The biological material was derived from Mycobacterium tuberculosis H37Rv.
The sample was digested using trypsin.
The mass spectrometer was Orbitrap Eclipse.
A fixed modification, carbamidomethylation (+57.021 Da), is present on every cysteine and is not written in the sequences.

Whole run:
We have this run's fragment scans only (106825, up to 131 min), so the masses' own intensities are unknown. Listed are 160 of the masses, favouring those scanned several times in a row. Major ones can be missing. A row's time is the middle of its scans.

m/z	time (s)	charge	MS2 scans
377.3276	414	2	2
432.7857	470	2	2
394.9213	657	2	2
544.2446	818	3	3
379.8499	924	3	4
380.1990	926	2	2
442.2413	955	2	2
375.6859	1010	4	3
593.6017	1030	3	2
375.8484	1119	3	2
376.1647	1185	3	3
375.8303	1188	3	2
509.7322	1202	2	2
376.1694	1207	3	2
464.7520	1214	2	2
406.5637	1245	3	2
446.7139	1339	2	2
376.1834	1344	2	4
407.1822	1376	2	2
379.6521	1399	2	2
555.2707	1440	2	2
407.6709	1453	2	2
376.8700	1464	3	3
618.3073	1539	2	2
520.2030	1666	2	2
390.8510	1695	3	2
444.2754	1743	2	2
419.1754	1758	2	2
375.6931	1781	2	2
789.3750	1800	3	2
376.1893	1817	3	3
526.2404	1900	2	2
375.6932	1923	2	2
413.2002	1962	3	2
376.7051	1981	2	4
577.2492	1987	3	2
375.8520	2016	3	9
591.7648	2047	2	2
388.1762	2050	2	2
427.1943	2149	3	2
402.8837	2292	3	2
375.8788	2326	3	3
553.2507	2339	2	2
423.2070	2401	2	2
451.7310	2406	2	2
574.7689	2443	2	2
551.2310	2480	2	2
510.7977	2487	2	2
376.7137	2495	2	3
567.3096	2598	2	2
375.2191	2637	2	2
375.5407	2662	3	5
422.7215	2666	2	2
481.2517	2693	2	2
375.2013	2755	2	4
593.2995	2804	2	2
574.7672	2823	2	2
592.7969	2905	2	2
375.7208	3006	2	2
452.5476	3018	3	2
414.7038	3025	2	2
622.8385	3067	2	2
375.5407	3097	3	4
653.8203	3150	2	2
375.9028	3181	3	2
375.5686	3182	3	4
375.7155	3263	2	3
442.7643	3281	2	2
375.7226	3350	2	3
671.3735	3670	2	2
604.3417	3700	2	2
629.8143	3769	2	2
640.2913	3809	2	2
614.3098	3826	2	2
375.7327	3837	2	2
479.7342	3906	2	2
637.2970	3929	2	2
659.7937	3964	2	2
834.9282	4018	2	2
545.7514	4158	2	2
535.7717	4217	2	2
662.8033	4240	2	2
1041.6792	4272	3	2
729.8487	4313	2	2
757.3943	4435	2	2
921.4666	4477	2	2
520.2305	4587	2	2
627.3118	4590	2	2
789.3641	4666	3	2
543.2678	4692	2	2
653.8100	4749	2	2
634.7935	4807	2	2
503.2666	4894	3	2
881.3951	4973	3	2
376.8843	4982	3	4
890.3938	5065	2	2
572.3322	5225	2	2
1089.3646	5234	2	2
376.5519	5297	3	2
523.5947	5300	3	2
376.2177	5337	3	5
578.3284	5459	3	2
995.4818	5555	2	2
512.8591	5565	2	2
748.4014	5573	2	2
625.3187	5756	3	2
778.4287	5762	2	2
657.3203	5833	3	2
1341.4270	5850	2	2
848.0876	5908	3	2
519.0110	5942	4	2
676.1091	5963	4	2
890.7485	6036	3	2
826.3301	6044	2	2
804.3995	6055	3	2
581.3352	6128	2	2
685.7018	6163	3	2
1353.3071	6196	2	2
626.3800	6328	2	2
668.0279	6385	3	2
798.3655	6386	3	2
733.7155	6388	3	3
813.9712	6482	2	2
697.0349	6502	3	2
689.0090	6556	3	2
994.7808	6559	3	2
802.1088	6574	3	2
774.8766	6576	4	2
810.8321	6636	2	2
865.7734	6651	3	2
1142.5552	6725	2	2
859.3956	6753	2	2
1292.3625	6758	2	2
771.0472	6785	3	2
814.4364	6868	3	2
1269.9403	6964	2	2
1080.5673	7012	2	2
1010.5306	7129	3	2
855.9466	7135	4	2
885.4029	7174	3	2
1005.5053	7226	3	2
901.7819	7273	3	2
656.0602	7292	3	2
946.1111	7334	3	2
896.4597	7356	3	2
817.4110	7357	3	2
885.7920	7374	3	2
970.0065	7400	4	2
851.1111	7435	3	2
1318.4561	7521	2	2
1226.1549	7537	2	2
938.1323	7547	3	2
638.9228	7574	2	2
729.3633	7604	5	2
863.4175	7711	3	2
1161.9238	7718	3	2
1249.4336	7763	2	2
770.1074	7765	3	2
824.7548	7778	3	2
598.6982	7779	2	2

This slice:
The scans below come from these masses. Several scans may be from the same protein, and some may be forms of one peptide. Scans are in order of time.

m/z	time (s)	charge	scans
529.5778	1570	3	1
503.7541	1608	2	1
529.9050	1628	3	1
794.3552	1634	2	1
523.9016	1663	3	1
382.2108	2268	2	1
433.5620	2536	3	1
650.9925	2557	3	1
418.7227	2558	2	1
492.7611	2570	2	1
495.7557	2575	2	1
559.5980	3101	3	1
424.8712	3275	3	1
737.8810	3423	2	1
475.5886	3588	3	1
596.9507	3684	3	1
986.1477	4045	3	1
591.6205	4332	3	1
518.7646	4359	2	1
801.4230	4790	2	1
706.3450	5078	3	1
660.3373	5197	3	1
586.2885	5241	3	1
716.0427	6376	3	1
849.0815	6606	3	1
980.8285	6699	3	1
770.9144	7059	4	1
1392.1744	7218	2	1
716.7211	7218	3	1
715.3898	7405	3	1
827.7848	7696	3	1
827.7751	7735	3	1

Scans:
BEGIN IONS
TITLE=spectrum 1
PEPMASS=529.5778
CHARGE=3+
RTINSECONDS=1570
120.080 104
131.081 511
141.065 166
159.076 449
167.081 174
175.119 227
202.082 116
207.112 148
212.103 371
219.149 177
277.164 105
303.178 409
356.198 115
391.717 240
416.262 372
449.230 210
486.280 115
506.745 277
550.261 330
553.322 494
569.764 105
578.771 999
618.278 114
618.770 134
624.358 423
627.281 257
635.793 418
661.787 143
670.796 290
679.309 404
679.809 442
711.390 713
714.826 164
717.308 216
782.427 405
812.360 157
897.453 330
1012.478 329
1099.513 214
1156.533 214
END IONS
Peak identities: 175.119 y1 +R | 303.178 y2 +Q | 416.262 y3 +I | 553.322 y4 +H | 277.164 y4++ | 624.358 y5 +A | 711.390 y6 +S | 356.198 y6++ | 782.427 y7 +A | 391.717 y7++ | 897.453 y8 +D | 449.230 y8++ | 1012.478 y9 +D | 506.745 y9++ | 1099.513 y10 +S | 550.261 y10++ | 1156.533 y11 +G | 578.771 y11++ | 635.793 y12++ +N | 679.309 y13++ +S | 714.826 y14++ +A | 159.076 b2 +AS | 569.764 y11-H2O++ | 627.281 y12-NH3++ | 670.796 y13-NH3++ | 141.065 b2-H2O | 212.103 b3-H2O | 131.081 a2 | 202.082 internal SN | 679.809 y13++ isotope
Top candidate: ASASNGSDDASAHIQR - almost certain
From: Carboxylesterase Culp1 (cut7, P9WP43)

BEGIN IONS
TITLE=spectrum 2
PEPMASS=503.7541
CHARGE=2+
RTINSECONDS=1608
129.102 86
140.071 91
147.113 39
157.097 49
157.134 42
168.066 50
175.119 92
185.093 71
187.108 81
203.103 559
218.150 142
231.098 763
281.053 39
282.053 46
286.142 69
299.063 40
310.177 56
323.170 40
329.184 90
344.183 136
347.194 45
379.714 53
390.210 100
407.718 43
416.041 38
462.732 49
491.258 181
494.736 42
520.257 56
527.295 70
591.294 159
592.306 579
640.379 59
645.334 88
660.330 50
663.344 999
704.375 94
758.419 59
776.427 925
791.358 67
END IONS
Peak identities: 175.119 y1 +R | 520.257 y4 +TM(+15.99)P | 591.294 y5 +A | 704.375 y6 +I | 527.295 y5-CH4SO | 640.379 y6-CH4SO | 344.183 y6-NH3++ | 407.718 y7-H2O++
Top candidate: SSQIATM(+15.99)PR - highly likely
From: ESX-5 secretion system ATPase EccB5 (eccB5, P9WNQ9)
Likely co-fragmented peptide: TEIATTSGAR, 2+, precursor 503.76. Ions: 231.098 b2 | 390.210 y4 | 491.258 y5 | 592.306 y6 | 663.344 y7 | 776.427 y8

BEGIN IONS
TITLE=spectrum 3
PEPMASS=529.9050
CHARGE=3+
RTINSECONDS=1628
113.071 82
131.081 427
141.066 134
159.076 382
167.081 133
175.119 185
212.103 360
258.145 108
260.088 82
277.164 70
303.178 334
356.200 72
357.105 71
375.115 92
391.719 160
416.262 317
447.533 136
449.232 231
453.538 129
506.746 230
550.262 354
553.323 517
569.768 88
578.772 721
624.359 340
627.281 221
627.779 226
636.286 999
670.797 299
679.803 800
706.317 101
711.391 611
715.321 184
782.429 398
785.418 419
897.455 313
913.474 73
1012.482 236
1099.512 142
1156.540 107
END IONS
Compared with scan 1, the neutral mass is about 0.98 Da heavier. Recurring here: scan 1's y8, y8++, y9, y9++, y10, y10++, y11 and y11++. Shifted by that mass, divided by the ion's charge: scan 1's y12++ to 636.286, y13++ to 679.803, y14++ to 715.321.
Peak identities: 175.119 y1 +R | 303.178 y2 +Q | 416.262 y3 +I | 553.323 y4 +H | 277.164 y4++ | 624.359 y5 +A | 711.391 y6 +S | 356.200 y6++ | 782.429 y7 +A | 391.719 y7++ | 897.455 y8 +D | 449.232 y8++ | 1012.482 y9 +D | 506.746 y9++ | 1099.512 y10 +S | 550.262 y10++ | 1156.540 y11 +G | 578.772 y11++ | 636.286 y12++ +N(+0.98) | 679.803 y13++ +S | 453.538 y13+++ | 715.321 y14++ +A | 159.076 b2 +AS | 569.768 y11-H2O++ | 627.281 y12-H2O++ | 627.779 y12-NH3++ | 670.797 y13-H2O++ | 706.317 y14-H2O++ | 141.066 b2-H2O | 212.103 b3-H2O | 131.081 a2 | 260.088 internal SN(+0.98)G | 375.115 internal N(+0.98)GSD
Top candidate: ASASN(+0.98)GSDDASAHIQR - almost certain
From: Carboxylesterase Culp1 (cut7, P9WP43)

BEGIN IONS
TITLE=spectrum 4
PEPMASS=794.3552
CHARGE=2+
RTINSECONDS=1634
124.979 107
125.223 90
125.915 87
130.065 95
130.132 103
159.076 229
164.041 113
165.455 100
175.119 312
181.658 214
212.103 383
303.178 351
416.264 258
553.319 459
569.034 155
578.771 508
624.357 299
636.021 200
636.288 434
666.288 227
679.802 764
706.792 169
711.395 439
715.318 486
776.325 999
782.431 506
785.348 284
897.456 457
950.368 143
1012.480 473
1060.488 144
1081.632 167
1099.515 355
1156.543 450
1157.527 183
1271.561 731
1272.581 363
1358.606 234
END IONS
The same neutral mass as scan 3, at another charge and at about the same time. Recurring here: that scan's y8, y9, y10, y11, y11++, y12++, y13++ and y14++.
Peak identities: 175.119 y1 +R | 303.178 y2 +Q | 416.264 y3 +I | 553.319 y4 +H | 624.357 y5 +A | 711.395 y6 +S | 782.431 y7 +A | 897.456 y8 +D | 1012.480 y9 +D | 1099.515 y10 +S | 1156.543 y11 +G | 578.771 y11++ | 1271.561 y12 +N(+0.98) | 636.288 y12++ | 1358.606 y13 +S | 679.802 y13++ | 715.318 y14++ +A | 159.076 b2 +AS | 212.103 b3-H2O | 785.348 prec-H2O++
Top candidate: ASASN(+0.98)GSDDASAHIQR - almost certain
From: Carboxylesterase Culp1 (cut7, P9WP43)

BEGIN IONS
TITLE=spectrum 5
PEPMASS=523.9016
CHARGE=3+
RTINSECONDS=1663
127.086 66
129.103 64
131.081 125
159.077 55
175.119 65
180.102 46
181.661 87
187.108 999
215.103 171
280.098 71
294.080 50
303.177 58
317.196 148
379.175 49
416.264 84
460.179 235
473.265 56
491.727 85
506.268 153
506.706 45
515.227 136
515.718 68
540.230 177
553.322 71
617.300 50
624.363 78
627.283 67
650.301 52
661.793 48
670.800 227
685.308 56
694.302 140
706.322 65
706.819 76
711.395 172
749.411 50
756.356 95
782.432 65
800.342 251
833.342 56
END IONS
Compared with scan 1, the neutral mass is about 17.03 Da lighter. The peaks in common include scan 1's b2, y1, y2, y3, y4, y5, y6 and y7. Shifted by that mass, divided by the ion's charge: that scan's y12++ to 627.283, y13++ to 670.800, y14++ to 706.322.
Peak identities: 175.119 y1 +R | 303.177 y2 +Q | 416.264 y3 +I | 553.322 y4 +H | 624.363 y5 +A | 711.395 y6 +S | 782.432 y7 +A | 627.283 y12++ | 670.800 y13++ +S | 706.322 y14++ +A | 159.077 b2 +AS | 661.793 y13-H2O++ | 131.081 a2 | 706.819 y14++ isotope
Top candidate: ASASN(-17.03)GSDDASAHIQR - more likely than not
From: Carboxylesterase Culp1 (cut7, P9WP43), if the peptide is right

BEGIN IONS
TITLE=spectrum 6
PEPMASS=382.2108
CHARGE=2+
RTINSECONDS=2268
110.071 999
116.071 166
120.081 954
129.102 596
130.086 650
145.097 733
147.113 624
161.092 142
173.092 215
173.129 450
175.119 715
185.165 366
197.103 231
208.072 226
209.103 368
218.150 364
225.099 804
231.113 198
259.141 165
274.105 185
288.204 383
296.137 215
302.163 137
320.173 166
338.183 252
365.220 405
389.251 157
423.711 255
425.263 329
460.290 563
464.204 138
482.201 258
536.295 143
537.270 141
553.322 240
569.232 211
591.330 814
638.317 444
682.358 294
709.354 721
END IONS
Peak identities: 175.119 y1 +R | 389.251 y3 +LT | 460.290 y4 +A | 591.330 y5 +M | 173.092 b2 +TA | 259.141 y2-NH3 | 145.097 a2
Top candidate: TAMALTR - highly likely
From: ESX-5 secretion system ATPase EccB5 (eccB5, P9WNQ9)

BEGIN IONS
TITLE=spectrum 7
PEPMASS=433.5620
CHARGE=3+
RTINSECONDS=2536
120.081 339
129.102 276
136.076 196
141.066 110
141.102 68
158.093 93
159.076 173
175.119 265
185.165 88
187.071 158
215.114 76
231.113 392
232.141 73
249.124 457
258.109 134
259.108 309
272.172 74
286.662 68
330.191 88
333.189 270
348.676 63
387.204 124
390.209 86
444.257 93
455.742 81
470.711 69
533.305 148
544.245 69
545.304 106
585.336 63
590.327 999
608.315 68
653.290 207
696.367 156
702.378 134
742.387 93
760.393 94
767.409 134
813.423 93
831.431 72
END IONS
Peak identities: 175.119 y1 +R | 272.172 y2 +P | 444.257 y4 +AT | 545.304 y5 +T | 760.393 y8 +GGT | 831.431 y9 +A | 187.071 b2 +GE | 258.109 b3 +A | 158.093 y1-NH3 | 742.387 y8-H2O | 813.423 y9-H2O | 455.742 y10-H2O++ | 159.076 a2
Top candidate: GEALPAGGTTATPR - almost certain
From: PspA protein (pspA, P9WHP5)

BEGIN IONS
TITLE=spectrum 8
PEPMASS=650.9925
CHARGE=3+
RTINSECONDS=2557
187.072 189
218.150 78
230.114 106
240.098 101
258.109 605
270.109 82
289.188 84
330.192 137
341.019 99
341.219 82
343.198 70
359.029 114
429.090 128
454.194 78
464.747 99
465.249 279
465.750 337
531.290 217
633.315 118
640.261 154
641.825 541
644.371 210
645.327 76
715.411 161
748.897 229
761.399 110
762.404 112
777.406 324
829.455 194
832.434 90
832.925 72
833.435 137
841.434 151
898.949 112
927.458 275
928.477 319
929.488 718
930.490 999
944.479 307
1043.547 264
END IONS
Peak identities: 748.897 y15++ | 777.406 y16++ +G | 841.434 y17++ +Q | 898.949 y18++ +D | 927.458 y19++ +G | 270.109 b3 +PGD | 832.434 y17-H2O++ | 832.925 y17-NH3++
Top candidate: PGDQGPLARPPASSEASTGR - highly likely
From: Uncharacterized protein Rv0479c (Rv0479c, P9WKV7)

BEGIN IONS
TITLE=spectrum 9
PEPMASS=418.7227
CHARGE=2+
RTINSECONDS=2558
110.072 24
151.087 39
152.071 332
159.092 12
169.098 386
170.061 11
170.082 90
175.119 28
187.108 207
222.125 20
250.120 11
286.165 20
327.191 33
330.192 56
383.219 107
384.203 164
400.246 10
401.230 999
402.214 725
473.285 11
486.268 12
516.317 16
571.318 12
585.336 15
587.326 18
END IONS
Peak identities: no assignments
Top candidate: not identified

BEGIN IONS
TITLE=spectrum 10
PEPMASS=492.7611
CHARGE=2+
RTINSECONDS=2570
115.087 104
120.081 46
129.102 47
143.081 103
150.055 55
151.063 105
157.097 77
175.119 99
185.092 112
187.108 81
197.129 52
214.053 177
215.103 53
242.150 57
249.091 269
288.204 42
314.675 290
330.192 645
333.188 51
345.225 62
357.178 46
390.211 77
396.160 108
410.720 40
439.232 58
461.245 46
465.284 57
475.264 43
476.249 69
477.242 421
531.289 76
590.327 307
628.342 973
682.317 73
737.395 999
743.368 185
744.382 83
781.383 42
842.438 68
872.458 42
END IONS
Peak identities: 175.119 y1 +R | 288.204 y2 +L | 345.225 y3 +G | 531.289 y5 +GE | 628.342 y6 +P | 314.675 y6++ | 743.368 y7 +D | 842.438 y8 +V | 143.081 b2 +AA | 242.150 b3 +V | 357.178 b4 +D | 115.087 a2
Top candidate: AAVDPGEGLR - almost certain
From: Probable UDP-glucose 4-epimerase GalE3 (Galactowaldenase) (UDP-galactose 4-epimerase) (Uridine diphosphate galactose 4-epimerase) (Uridine diphospho-galactose 4-epimerase) (galE3, L7N670)
Likely co-fragmented peptide: TM(+15.99)FISGASR, 2+, precursor 493.24. Ions: 249.091 b2 | 333.188 y3 | 390.211 y4 | 396.160 b3 | 477.242 y5 | 590.327 y6 | 737.395 y7

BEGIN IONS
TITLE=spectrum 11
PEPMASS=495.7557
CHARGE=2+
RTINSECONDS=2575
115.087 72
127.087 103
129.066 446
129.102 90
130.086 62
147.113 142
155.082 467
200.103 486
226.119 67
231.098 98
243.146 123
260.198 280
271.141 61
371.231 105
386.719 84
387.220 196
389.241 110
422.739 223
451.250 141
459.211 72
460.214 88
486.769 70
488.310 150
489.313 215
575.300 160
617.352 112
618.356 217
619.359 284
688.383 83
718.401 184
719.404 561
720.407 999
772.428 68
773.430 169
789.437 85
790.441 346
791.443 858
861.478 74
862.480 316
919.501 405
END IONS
Peak identities: 575.300 y5 | 688.383 y6 +I
Top candidate: SSQIATMPR - highly likely
From: ESX-5 secretion system ATPase EccB5 (eccB5, P9WNQ9)
Likely co-fragmented peptide: AGAATEVELK, 2+, precursor 494.77. Ions: 129.066 b2 | 147.113 y1 | 200.103 b3 | 260.198 y2 | 271.141 b4 | 389.241 y3 | 488.310 y4 | 617.352 y5 | 718.401 y6 | 789.437 y7

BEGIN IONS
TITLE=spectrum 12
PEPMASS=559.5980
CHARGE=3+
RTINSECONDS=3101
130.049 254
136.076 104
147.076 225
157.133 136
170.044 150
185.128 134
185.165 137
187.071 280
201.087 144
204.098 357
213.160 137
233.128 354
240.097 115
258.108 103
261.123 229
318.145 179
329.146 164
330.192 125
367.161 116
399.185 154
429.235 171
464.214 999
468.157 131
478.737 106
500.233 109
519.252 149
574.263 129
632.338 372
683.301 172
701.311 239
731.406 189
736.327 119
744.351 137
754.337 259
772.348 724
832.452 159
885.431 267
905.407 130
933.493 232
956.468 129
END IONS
Peak identities: 147.076 y1 +Q | 204.098 y2 +G | 367.161 y3 +Y | 464.214 y4 +P | 399.185 b4 | 500.233 b5 +T | 701.311 b8 +SGG | 772.348 b9 +A | 885.431 b10 +I | 956.468 b11 +A | 130.049 y1-NH3 | 187.071 y2-NH3 | 683.301 b8-H2O | 754.337 b9-H2O | 744.351 a9 | 157.133 internal AI-CO | 185.128 internal AI | 201.087 internal AE | 233.128 internal PY-CO | 240.097 internal EQ-H2O | 258.108 internal EQ | 261.123 internal PY | 318.145 internal PYG | 329.146 internal AEQ | 136.076 imm Y
Top candidate: PATETSGGAIAEQPYGQ - almost certain
From: PspA protein (pspA, P9WHP5)

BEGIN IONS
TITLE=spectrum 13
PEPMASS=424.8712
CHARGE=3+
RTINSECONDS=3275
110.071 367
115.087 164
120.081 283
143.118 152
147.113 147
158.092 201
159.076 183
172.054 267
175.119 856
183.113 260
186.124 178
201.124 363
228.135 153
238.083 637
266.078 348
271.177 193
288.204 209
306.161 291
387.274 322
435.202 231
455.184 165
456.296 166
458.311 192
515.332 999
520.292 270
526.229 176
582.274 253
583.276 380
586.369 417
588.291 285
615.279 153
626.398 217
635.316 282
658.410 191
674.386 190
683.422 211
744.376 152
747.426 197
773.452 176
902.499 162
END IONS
Peak identities: 175.119 y1 +R | 588.291 y4 +FEH | 744.376 y6 +GV | 158.092 y1-NH3 | 159.076 a2 | 110.071 imm H | 120.081 imm F
Top candidate: ADLDNGVFEHR - about even
From: Probable UDP-glucose 4-epimerase GalE3 (Galactowaldenase) (UDP-galactose 4-epimerase) (Uridine diphosphate galactose 4-epimerase) (Uridine diphospho-galactose 4-epimerase) (galE3, L7N670), if the peptide is right
Likely co-fragmented peptide: QVEDAAAAGAVIR, 3+, precursor 424.23. Ions: 228.135 b2 | 288.204 y2 | 387.274 y3 | 458.311 y4 | 515.332 y5 | 586.369 y6

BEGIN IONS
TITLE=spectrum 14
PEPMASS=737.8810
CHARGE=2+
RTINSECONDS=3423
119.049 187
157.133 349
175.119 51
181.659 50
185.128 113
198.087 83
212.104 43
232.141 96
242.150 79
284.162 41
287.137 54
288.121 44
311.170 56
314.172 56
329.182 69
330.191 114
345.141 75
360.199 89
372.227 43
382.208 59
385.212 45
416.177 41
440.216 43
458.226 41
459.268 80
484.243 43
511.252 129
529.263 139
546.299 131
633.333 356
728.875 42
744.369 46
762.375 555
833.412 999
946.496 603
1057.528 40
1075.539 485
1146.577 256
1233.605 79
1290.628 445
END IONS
Peak identities: 175.119 y1 +R | 232.141 y2 +G | 360.199 y3 +Q | 459.268 y4 +V | 546.299 y5 +S | 633.333 y6 +S | 762.375 y7 +E | 833.412 y8 +A | 946.496 y9 +L | 1075.539 y10 +E | 1146.577 y11 +A | 1233.605 y12 +S | 1290.628 y13 +G | 185.128 b2 +AI | 242.150 b3 +G | 329.182 b4 +S | 529.263 b6 +AE | 744.369 y7-H2O | 1057.528 y10-H2O | 311.170 b4-H2O | 382.208 b5-H2O | 511.252 b6-H2O | 157.133 a2 | 728.875 prec-H2O++ | 288.121 internal SAE | 314.172 internal AEL | 345.141 internal GSAE
Top candidate: AIGSAELAESSVQGR - almost certain
From: PspA protein (pspA, P9WHP5)

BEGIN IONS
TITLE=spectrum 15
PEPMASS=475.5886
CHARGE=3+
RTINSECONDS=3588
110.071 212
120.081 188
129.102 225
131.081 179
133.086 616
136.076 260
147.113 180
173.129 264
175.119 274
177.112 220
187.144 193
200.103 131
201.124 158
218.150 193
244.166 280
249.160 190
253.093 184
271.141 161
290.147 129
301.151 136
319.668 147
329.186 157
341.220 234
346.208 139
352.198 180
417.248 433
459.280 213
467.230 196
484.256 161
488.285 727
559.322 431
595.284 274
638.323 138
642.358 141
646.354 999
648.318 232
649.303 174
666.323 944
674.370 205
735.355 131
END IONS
Peak identities: 147.113 y1 +K | 218.150 y2 +A | 346.208 y3 +Q | 417.248 y4 +A | 488.285 y5 +A | 559.322 y6 +A | 646.354 y7 +S | 352.198 b3 +TLH | 467.230 b4 +D | 595.284 b5 +Q | 666.323 b6 +A | 129.102 y1-H2O | 201.124 y2-NH3 | 329.186 y3-NH3 | 648.318 b6-H2O | 649.303 b6-NH3 | 187.144 a2 | 638.323 a6 | 200.103 internal QA | 253.093 internal HD | 271.141 internal AAQ | 301.151 internal SAAA | 110.071 imm H
Top candidate: TLHDQALSAAAQAK - almost certain
From: PspA protein (pspA, P9WHP5)

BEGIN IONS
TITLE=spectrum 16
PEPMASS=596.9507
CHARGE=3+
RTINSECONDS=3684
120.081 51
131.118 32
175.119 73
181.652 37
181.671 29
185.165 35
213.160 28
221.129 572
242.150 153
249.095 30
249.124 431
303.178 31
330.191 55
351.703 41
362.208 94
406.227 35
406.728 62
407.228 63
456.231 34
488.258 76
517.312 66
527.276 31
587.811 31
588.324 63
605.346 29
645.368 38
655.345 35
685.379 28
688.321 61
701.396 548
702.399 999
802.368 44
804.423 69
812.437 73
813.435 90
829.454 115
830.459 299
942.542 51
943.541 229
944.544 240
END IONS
Peak identities: 175.119 y1 +R | 456.231 y4 +GHS | 527.276 y5 +A | 802.368 y7 +QM(+15.99)
Top candidate: M(+15.99)LEVEQAGIQM(+15.99)AGHSR - highly likely
From: PspA protein (pspA, P9WHP5)
Likely co-fragmented peptide: TFIQPSQTIR, 2+, precursor 595.83. Ions: 249.124 b2 | 362.208 b3 | 517.312 y4 | 701.396 y6 | 829.454 y7 | 942.542 y8

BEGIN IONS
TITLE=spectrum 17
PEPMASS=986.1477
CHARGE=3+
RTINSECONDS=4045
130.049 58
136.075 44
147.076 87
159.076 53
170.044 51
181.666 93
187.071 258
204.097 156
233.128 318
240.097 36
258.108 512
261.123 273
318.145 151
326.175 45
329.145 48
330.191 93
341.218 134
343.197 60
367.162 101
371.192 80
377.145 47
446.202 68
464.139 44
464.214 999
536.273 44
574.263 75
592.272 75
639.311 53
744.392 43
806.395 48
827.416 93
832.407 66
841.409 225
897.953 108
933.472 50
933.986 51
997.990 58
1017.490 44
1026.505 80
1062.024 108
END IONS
Against scan 12, this peptide measures about 1279.65 Da heavier. Recurring here: that scan's y1, y2, y3 and y4.
Peak identities: 147.076 y1 +Q | 204.097 y2 +G | 367.162 y3 +Y | 464.214 y4 +P | 592.272 y5 +Q | 187.071 b2 +GE | 258.108 b3 +A | 371.192 b4 +L | 1026.505 b23++ | 130.049 y1-NH3 | 446.202 y4-H2O | 240.097 b3-H2O | 1017.490 b23-H2O++ | 159.076 a2 | 343.197 a4 | 233.128 internal PY-CO | 261.123 internal PY | 318.145 internal PYG | 329.145 internal AEQ | 136.075 imm Y
Top candidate: GEALPAGGTTATPRPATETSGGAIAEQPYGQ - highly likely
From: PspA protein (pspA, P9WHP5)

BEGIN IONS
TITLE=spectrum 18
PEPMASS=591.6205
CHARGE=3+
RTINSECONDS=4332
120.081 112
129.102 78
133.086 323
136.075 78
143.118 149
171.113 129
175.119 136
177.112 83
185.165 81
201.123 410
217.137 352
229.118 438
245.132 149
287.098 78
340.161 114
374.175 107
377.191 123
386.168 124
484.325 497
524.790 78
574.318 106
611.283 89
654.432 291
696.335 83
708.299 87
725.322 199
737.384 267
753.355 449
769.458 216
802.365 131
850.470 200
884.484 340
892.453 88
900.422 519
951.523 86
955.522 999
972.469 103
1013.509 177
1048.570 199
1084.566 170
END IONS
Peak identities: 175.119 y1 +R | 802.365 y7 | 972.469 y9 +GI | 245.132 b2 +ML | 374.175 b3 +E | 217.137 a2
Top candidate: MLEVEQAGIQM(+15.99)AGHSR - highly likely
From: PspA protein (pspA, P9WHP5)
Likely co-fragmented peptide: VGGGDPAGNPTLYDAIQK, 3+, precursor 591.63. Ions: 386.168 b5 | 574.318 y5 | 611.283 b8 | 725.322 b9 | 737.384 y6 | 850.470 y7 | 1048.570 y9

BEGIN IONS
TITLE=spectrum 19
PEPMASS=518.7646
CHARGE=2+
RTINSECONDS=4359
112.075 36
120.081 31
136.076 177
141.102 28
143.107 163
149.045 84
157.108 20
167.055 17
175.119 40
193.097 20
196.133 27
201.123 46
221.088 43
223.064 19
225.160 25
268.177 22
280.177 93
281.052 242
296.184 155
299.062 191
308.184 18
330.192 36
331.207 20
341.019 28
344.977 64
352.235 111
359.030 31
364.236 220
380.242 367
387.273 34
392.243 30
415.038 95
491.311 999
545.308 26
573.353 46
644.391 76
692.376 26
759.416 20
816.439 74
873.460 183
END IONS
Peak identities: 175.119 y1 +R | 387.273 y3 +VI | 573.353 y4 +W | 644.391 y5 +A | 759.416 y6 +D | 816.439 y7 +G | 873.460 y8 +G | 157.108 y1-H2O | 193.097 a2 | 136.076 imm Y
Top candidate: YGGDAWVIR - almost certain
From: ESX-5 secretion system ATPase EccB5 (eccB5, P9WNQ9)

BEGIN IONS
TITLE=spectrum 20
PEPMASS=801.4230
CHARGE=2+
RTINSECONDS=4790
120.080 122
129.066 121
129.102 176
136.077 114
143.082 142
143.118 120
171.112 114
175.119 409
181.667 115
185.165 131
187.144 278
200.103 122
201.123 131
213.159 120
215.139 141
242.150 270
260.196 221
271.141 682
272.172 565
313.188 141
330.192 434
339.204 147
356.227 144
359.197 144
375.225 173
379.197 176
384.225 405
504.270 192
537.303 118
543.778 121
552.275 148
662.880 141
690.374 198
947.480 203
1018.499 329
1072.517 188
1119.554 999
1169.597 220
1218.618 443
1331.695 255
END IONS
Peak identities: 260.196 y2 +LK | 375.225 y3 +D | 504.270 y4 +E | 690.374 y6 +SV | 947.480 y8 +EQ | 1018.499 y9 +A | 1119.554 y10 +T | 1218.618 y11 +V | 1331.695 y12 +L | 143.082 b2 +AA | 271.141 b3 +Q | 384.225 b4 +L | 129.102 y1-H2O | 356.227 a4 | 185.165 internal LV-CO | 200.103 internal AQ | 201.123 internal VT | 213.159 internal LV | 242.150 internal QL | 313.188 internal AQL
Top candidate: AAQLVTAEQSVEDLK - almost certain
From: PspA protein (pspA, P9WHP5)

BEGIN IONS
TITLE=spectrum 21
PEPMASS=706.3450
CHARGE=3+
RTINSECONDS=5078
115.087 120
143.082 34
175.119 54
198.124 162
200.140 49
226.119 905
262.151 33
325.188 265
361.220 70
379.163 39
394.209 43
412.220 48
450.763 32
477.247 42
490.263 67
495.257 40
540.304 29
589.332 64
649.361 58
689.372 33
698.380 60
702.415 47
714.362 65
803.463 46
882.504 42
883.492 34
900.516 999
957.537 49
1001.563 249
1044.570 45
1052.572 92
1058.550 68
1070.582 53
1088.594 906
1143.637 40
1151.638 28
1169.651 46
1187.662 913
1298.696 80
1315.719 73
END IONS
Peak identities: 1058.550 y9 | 714.362 y13++
Top candidate: SMSELAAPGNTPSLDEVRDK - about even or PPHAVM(+15.99)TSDTTSSGSRARSR - less likely
The evidence is split between these peptides.
From: PspA protein (pspA, P9WHP5), if the peptide is right

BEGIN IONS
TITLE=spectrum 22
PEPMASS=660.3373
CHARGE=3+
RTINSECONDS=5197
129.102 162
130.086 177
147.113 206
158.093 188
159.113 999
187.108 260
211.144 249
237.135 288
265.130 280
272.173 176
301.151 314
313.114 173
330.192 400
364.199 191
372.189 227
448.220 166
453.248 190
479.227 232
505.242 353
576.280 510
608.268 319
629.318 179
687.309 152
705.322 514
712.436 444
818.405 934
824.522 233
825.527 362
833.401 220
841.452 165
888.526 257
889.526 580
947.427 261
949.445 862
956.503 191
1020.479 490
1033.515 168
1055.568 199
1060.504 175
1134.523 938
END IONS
Peak identities: 833.401 y8 | 505.242 b4 | 576.280 b5 +A | 1033.515 b10 | 158.093 y1-NH3
Top candidate: RYANAIGSAELAESSVQGR - about even
From: PspA protein (pspA, P9WHP5), if the peptide is right
Likely co-fragmented peptide: SVNAMLEAGWDK, 2+, precursor 660.82. Ions: 147.113 y1 | 187.108 b2 | 301.151 b3 | 372.189 b4 | 448.220 y3 | 705.322 y6 | 818.405 y7 | 949.445 y8 | 1020.479 y9 | 1134.523 y10

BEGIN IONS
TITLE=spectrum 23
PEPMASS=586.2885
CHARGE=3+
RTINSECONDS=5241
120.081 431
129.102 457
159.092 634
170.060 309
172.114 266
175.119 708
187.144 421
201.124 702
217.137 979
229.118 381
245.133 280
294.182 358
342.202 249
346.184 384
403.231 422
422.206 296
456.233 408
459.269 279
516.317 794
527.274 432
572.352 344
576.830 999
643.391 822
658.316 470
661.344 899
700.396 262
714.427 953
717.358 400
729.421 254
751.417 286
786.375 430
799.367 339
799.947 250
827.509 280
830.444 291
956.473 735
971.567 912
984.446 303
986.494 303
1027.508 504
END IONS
Against scan 18, the neutral mass is about 16.00 Da lighter. Shared peaks include scan 18's b2 and y1. Moved by the same mass: that scan's y7 to 786.375, y9 to 956.473.
Peak identities: 175.119 y1 +R | 456.233 y4 +GHS | 527.274 y5 +A | 658.316 y6 +M | 786.375 y7 +Q | 956.473 y9 +GI | 1027.508 y10 +A | 245.133 b2 +ML | 217.137 a2 | 346.184 a3 | 342.202 internal LEV
Top candidate: MLEVEQAGIQMAGHSR - almost certain
From: PspA protein (pspA, P9WHP5)
Likely co-fragmented peptide: QAGSLAALIGNR, 2+, precursor 585.83. Ions: 459.269 y4 | 572.352 y5 | 643.391 y6 | 714.427 y7 | 827.509 y8 | 971.567 y10

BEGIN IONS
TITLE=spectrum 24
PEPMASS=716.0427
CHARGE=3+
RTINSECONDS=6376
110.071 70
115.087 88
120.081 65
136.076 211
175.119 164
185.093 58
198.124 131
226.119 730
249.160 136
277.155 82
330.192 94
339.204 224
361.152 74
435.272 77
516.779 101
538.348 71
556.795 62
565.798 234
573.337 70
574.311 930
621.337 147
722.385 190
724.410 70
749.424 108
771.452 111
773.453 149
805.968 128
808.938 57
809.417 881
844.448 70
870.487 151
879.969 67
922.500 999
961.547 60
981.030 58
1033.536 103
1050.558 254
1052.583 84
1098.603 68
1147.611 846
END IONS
Peak identities: 175.119 y1 +R | 573.337 y5 | 773.453 y7 +SI | 749.424 y14++ | 805.968 y15++ +L | 870.487 y16++ +E | 136.076 imm Y
Top candidate: EGGYELARPGTEISIADVLR - highly likely
From: Putative HTH-type transcriptional regulator Rv1287 (Rv1287, P9WME3)
Likely co-fragmented peptide: LGIPQISTGELFR, 2+, precursor 715.90. Ions: 435.272 y3 | 621.337 y5 | 722.385 y6 | 809.417 y7 | 922.500 y8 | 1050.558 y9 | 1147.611 y10

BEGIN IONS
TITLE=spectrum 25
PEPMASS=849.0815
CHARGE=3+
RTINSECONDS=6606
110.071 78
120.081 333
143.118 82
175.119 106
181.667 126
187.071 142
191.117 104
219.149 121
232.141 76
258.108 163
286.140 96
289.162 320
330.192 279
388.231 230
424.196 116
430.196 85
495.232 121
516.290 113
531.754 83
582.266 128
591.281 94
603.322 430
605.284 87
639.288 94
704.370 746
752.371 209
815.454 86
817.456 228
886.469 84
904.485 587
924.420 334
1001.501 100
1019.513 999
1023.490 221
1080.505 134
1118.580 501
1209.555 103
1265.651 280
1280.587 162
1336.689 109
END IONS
Peak identities: 175.119 y1 +R | 232.141 y2 +G | 289.162 y3 +G | 388.231 y4 +V | 516.290 y5 +Q | 603.322 y6 +S | 704.370 y7 +T | 817.456 y8 +L | 904.485 y9 +S | 1019.513 y10 +D | 1118.580 y11 +V | 1265.651 y12 +F | 1336.689 y13 +A | 424.196 b4 | 495.232 b5 +A | 582.266 b6 +S | 639.288 b7 +G | 752.371 b8 +L | 924.420 b10 +GD | 1023.490 b11 +V | 1080.505 b12 +G | 1209.555 b13 +E | 605.284 b13++ | 1280.587 b14 +A | 886.469 y9-H2O | 1001.501 y10-H2O | 531.754 b12-H2O++ | 187.071 internal GE | 258.108 internal GEA | 286.140 internal LGD | 110.071 imm H | 120.081 imm F
Top candidate: GTHQASGLGDVGEAFVDSLTSQVGGR - almost certain
From: Carboxylesterase Culp1 (cut7, P9WP43)

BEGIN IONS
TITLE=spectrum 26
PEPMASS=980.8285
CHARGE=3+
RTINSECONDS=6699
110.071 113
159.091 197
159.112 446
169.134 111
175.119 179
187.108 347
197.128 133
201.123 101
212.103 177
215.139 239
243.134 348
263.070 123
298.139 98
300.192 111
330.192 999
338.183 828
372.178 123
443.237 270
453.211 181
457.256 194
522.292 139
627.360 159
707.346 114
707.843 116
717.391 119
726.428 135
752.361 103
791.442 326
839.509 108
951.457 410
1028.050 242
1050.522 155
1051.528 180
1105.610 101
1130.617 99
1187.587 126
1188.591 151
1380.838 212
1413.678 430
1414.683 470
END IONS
Peak identities: 175.119 y1 +R | 338.183 y2 +Y | 453.211 y3 +D | 752.361 y6 +LAD | 951.457 y8 +AQ | 1050.522 y9 +V | 1187.587 y10 +H | 1413.678 y12 +PE | 707.346 y12++ | 187.108 b2 +SV | 300.192 b3 +L | 159.112 a2 | 197.128 internal TL-H2O | 215.139 internal TL | 243.134 internal LE | 372.178 internal LEE | 110.071 imm H | 707.843 y12++ isotope | 1051.528 y9 isotope | 1188.591 y10 isotope | 1414.683 y12 isotope
Top candidate: SVLEETTLADVAGGALPEHVAQLADDYR - highly likely
From: Putative HTH-type transcriptional regulator Rv1287 (Rv1287, P9WME3)

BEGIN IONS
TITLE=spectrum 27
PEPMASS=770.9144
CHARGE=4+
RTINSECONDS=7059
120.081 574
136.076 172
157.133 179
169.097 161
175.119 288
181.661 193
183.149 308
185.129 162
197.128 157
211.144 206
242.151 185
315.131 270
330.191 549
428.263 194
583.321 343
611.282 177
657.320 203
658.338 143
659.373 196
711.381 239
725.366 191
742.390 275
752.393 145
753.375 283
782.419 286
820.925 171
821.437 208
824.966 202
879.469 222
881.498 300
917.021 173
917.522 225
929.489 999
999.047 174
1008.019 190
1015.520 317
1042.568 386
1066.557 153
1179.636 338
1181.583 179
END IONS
Peak identities: 929.489 y9 | 1066.557 y10 +H | 820.925 y16++ | 1008.019 y20++ | 879.469 y26+++ | 611.282 b6-H2O | 242.151 internal LGA | 120.081 imm F
Top candidate: ESVQNAIPILGAFVTSSVVTHPADGTVELK as its M+1 isotope - about even
From: Uncharacterized protein Rv0479c (Rv0479c, P9WKV7), if the peptide is right

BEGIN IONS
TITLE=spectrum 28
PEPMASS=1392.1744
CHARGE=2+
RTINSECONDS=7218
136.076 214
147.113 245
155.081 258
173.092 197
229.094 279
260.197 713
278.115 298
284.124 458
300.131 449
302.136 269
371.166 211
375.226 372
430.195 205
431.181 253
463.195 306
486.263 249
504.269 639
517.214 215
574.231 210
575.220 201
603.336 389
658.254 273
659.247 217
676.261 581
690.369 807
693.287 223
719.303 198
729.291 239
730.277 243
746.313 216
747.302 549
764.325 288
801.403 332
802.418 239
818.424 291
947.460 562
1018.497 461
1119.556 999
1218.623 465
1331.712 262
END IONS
Against scan 20, the neutral mass is about 1181.50 Da heavier. The peaks in common include that scan's y3, y4, y6, y8, y9, y10, y11 and y12.
Peak identities: 147.113 y1 +K | 260.197 y2 +L | 375.226 y3 +D | 504.269 y4 +E | 603.336 y5 +V | 690.369 y6 +S | 818.424 y7 +Q | 947.460 y8 +E | 1018.497 y9 +A | 1119.556 y10 +T | 1218.623 y11 +V | 1331.712 y12 +L | 173.092 b2 +AT | 302.136 b3 +E | 693.287 b6 +YNN | 764.325 b7 +A | 486.263 y4-H2O | 801.403 y7-NH3 | 155.081 b2-H2O | 284.124 b3-H2O | 676.261 b6-NH3 | 746.313 b7-H2O | 747.302 b7-NH3 | 229.094 internal NN | 278.115 internal YN | 300.131 internal NNA | 371.166 internal NNAA | 430.195 internal TAEQ | 431.181 internal SVED | 463.195 internal YNNA | 136.076 imm Y
Top candidate: ATEYNNAAEAFAAQLVTAEQSVEDLK - almost certain
From: PspA protein (pspA, P9WHP5)

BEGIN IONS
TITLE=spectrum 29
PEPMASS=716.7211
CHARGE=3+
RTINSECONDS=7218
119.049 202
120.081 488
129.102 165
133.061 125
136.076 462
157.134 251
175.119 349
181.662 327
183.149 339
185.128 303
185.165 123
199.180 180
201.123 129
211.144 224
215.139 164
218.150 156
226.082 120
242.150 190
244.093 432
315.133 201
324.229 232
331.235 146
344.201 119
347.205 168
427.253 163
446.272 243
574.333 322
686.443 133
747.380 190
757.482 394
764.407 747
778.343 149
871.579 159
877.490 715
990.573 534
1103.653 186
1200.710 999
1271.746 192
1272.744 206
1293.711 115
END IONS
Peak identities: 175.119 y1 +R | 347.205 y3 +AT | 446.272 y4 +V | 574.333 y5 +Q | 764.407 y6 +W(+3.99) | 877.490 y7 +L | 990.573 y8 +L | 1103.653 y9 +L | 1200.710 y10 +P | 1271.746 y11 +A | 244.093 b2 +DQ | 315.133 b3 +A | 778.343 b8 | 747.380 y6-NH3 | 226.082 b2-H2O | 183.149 internal PL-CO | 211.144 internal PL | 324.229 internal PLL | 120.081 imm F | 1272.744 y11 isotope
Top candidate: DQATASFGVAPLLLW(+3.99)QVATR - highly likely
From: Uncharacterized protein Rv0479c (Rv0479c, P9WKV7)

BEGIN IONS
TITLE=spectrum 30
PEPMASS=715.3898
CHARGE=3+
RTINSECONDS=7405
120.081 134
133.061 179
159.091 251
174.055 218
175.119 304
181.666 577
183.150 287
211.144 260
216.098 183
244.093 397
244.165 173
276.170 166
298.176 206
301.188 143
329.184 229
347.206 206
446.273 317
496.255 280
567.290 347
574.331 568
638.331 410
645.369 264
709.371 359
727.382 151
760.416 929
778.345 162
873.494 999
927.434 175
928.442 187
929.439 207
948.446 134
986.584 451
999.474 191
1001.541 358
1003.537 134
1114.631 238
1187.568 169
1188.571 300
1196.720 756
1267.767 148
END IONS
Compared with scan 29, the neutral mass is about 3.99 Da lighter. The peaks in common include that scan's b2, b8, y1, y3, y4 and y5. Moved by the same mass: scan 29's y6 to 760.416, y7 to 873.494, y8 to 986.584, y10 to 1196.720, y11 to 1267.767.
Peak identities: 175.119 y1 +R | 276.170 y2 +T | 347.206 y3 +A | 446.273 y4 +V | 574.331 y5 +Q | 760.416 y6 +W | 873.494 y7 +L | 986.584 y8 +L | 1196.720 y10 +PL | 1267.767 y11 +A | 244.093 b2 +DQ | 778.345 b8 | 948.446 b10 +VA | 216.098 a2 | 183.150 internal PL-CO | 211.144 internal PL | 120.081 imm F | 159.091 imm W
Top candidate: DQATASFGVAPLLLWQVATR - almost certain
From: Uncharacterized protein Rv0479c (Rv0479c, P9WKV7)

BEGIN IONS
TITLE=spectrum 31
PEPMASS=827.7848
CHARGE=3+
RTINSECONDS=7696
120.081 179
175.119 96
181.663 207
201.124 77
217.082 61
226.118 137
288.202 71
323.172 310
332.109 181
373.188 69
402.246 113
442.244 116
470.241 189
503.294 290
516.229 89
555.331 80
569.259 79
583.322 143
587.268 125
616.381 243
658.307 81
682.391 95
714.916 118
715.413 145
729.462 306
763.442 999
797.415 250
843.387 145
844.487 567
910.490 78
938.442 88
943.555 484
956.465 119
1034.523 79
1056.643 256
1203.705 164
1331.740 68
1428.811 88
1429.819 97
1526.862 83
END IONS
Peak identities: 175.119 y1 +R | 288.202 y2 +L | 402.246 y3 +N | 503.294 y4 +T | 616.381 y5 +L | 729.462 y6 +I | 844.487 y7 +D | 943.555 y8 +V | 1056.643 y9 +L | 1203.705 y10 +F | 1428.811 y12 +PQ | 714.916 y12++ | 763.442 y13++ +P | 217.082 b2 +TD | 332.109 b3 +D | 516.229 b5 +LA | 587.268 b6 +A | 658.307 b7 +A | 843.387 b9 +QG | 956.465 b10 +I | 569.259 b6-H2O | 226.118 internal PQ | 323.172 internal PPQ | 373.188 internal PQF | 470.241 internal PPQF | 583.322 internal PPQFL | 682.391 internal PPQFLV | 120.081 imm F | 715.413 y12++ isotope | 1429.819 y12 isotope
Top candidate: TDDLAAAQGIPPQFLVDILTNLR - almost certain
From: Putative HTH-type transcriptional regulator Rv1287 (Rv1287, P9WME3)

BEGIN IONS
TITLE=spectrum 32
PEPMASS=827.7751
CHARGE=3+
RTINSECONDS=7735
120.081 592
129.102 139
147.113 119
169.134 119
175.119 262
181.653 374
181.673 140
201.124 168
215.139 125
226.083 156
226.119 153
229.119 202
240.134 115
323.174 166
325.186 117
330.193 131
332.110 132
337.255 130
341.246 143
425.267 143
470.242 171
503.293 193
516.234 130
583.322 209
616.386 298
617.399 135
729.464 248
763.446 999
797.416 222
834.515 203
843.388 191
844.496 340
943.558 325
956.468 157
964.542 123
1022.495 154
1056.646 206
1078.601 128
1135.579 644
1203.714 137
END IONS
The same precursor as scan 31. Shared peaks include scan 31's y4, y5, y6, y7, y8, y9, y10 and y13++.
Peak identities: 175.119 y1 +R | 503.293 y4 +TNL | 616.386 y5 +L | 729.464 y6 +I | 844.496 y7 +D | 943.558 y8 +V | 1056.646 y9 +L | 1203.714 y10 +F | 763.446 y13++ +PPQ | 332.110 b3 +TDD | 516.234 b5 +LA | 843.388 b9 | 956.468 b10 +I | 201.124 internal DL-CO | 215.139 internal LT | 226.119 internal PQ | 229.119 internal DL | 323.174 internal PPQ | 470.242 internal PPQF | 120.081 imm F
Top candidate: TDDLAAAQGIPPQFLVDILTNLR - highly likely
From: Putative HTH-type transcriptional regulator Rv1287 (Rv1287, P9WME3)

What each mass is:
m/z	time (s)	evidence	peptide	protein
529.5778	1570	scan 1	ASASNGSDDASAHIQR	cut7
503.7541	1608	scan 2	SSQIATM(+15.99)PR	eccB5
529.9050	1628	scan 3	ASASN(+0.98)GSDDASAHIQR	cut7
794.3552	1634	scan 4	ASASN(+0.98)GSDDASAHIQR	cut7
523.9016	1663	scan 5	ASASN(-17.03)GSDDASAHIQR (uncertain)	cut7, if the peptide is right
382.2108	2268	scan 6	TAMALTR	eccB5
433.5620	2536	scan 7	GEALPAGGTTATPR	pspA
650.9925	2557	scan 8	PGDQGPLARPPASSEASTGR	Rv0479c
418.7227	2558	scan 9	unassigned	-
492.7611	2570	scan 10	AAVDPGEGLR	galE3
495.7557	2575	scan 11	SSQIATMPR	eccB5
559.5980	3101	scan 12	PATETSGGAIAEQPYGQ	pspA
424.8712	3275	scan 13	ADLDNGVFEHR (only a guess)	galE3, if the peptide is right
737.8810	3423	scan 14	AIGSAELAESSVQGR	pspA
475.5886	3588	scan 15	TLHDQALSAAAQAK	pspA
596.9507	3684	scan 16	M(+15.99)LEVEQAGIQM(+15.99)AGHSR	pspA
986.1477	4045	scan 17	GEALPAGGTTATPRPATETSGGAIAEQPYGQ	pspA
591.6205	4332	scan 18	MLEVEQAGIQM(+15.99)AGHSR	pspA
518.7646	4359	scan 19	YGGDAWVIR	eccB5
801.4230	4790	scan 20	AAQLVTAEQSVEDLK	pspA
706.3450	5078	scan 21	SMSELAAPGNTPSLDEVRDK (uncertain)	pspA, if the peptide is right
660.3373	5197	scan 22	RYANAIGSAELAESSVQGR (uncertain)	pspA, if the peptide is right
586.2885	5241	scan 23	MLEVEQAGIQMAGHSR	pspA
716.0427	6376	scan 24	EGGYELARPGTEISIADVLR	Rv1287
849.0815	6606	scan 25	GTHQASGLGDVGEAFVDSLTSQVGGR	cut7
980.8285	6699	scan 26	SVLEETTLADVAGGALPEHVAQLADDYR	Rv1287
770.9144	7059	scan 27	ESVQNAIPILGAFVTSSVVTHPADGTVELK as its M+1 isotope (uncertain)	Rv0479c, if the peptide is right
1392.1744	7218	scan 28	ATEYNNAAEAFAAQLVTAEQSVEDLK	pspA
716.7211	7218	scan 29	DQATASFGVAPLLLW(+3.99)QVATR	Rv0479c
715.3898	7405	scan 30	DQATASFGVAPLLLWQVATR	Rv0479c
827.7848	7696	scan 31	TDDLAAAQGIPPQFLVDILTNLR	Rv1287
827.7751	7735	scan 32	TDDLAAAQGIPPQFLVDILTNLR	Rv1287

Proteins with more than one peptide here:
- Scans 1, 3, 4 and 25: 2 peptides of Carboxylesterase Culp1 (cut7, P9WP43). These scans cover residues 45-70 and 87-102 of its 217 residues. Scan 5 may belong here too.
- Scans 2, 6, 11 and 19: 3 peptides of ESX-5 secretion system ATPase EccB5 (eccB5, P9WNQ9). These scans cover residues 33-39, 128-136 and 205-213 of its 506 residues.
- Scans 7, 12, 14, 15, 16, 17, 18, 20, 23 and 28: 8 peptides of PspA protein (pspA, P9WHP5). These scans cover residues 95-134, 200-230 and 240-270 of its 270 residues. Scans 21 and 22 may belong here too.
- Scans 8, 29 and 30: 2 peptides of Uncharacterized protein Rv0479c (Rv0479c, P9WKV7). These scans cover residues 17-36 and 153-172 of its 348 residues. Scan 27 may belong here too.
- Scans 24, 26, 31 and 32: 3 peptides of Putative HTH-type transcriptional regulator Rv1287 (Rv1287, P9WME3). These scans cover residues 28-50, 62-81 and 120-147 of its 161 residues.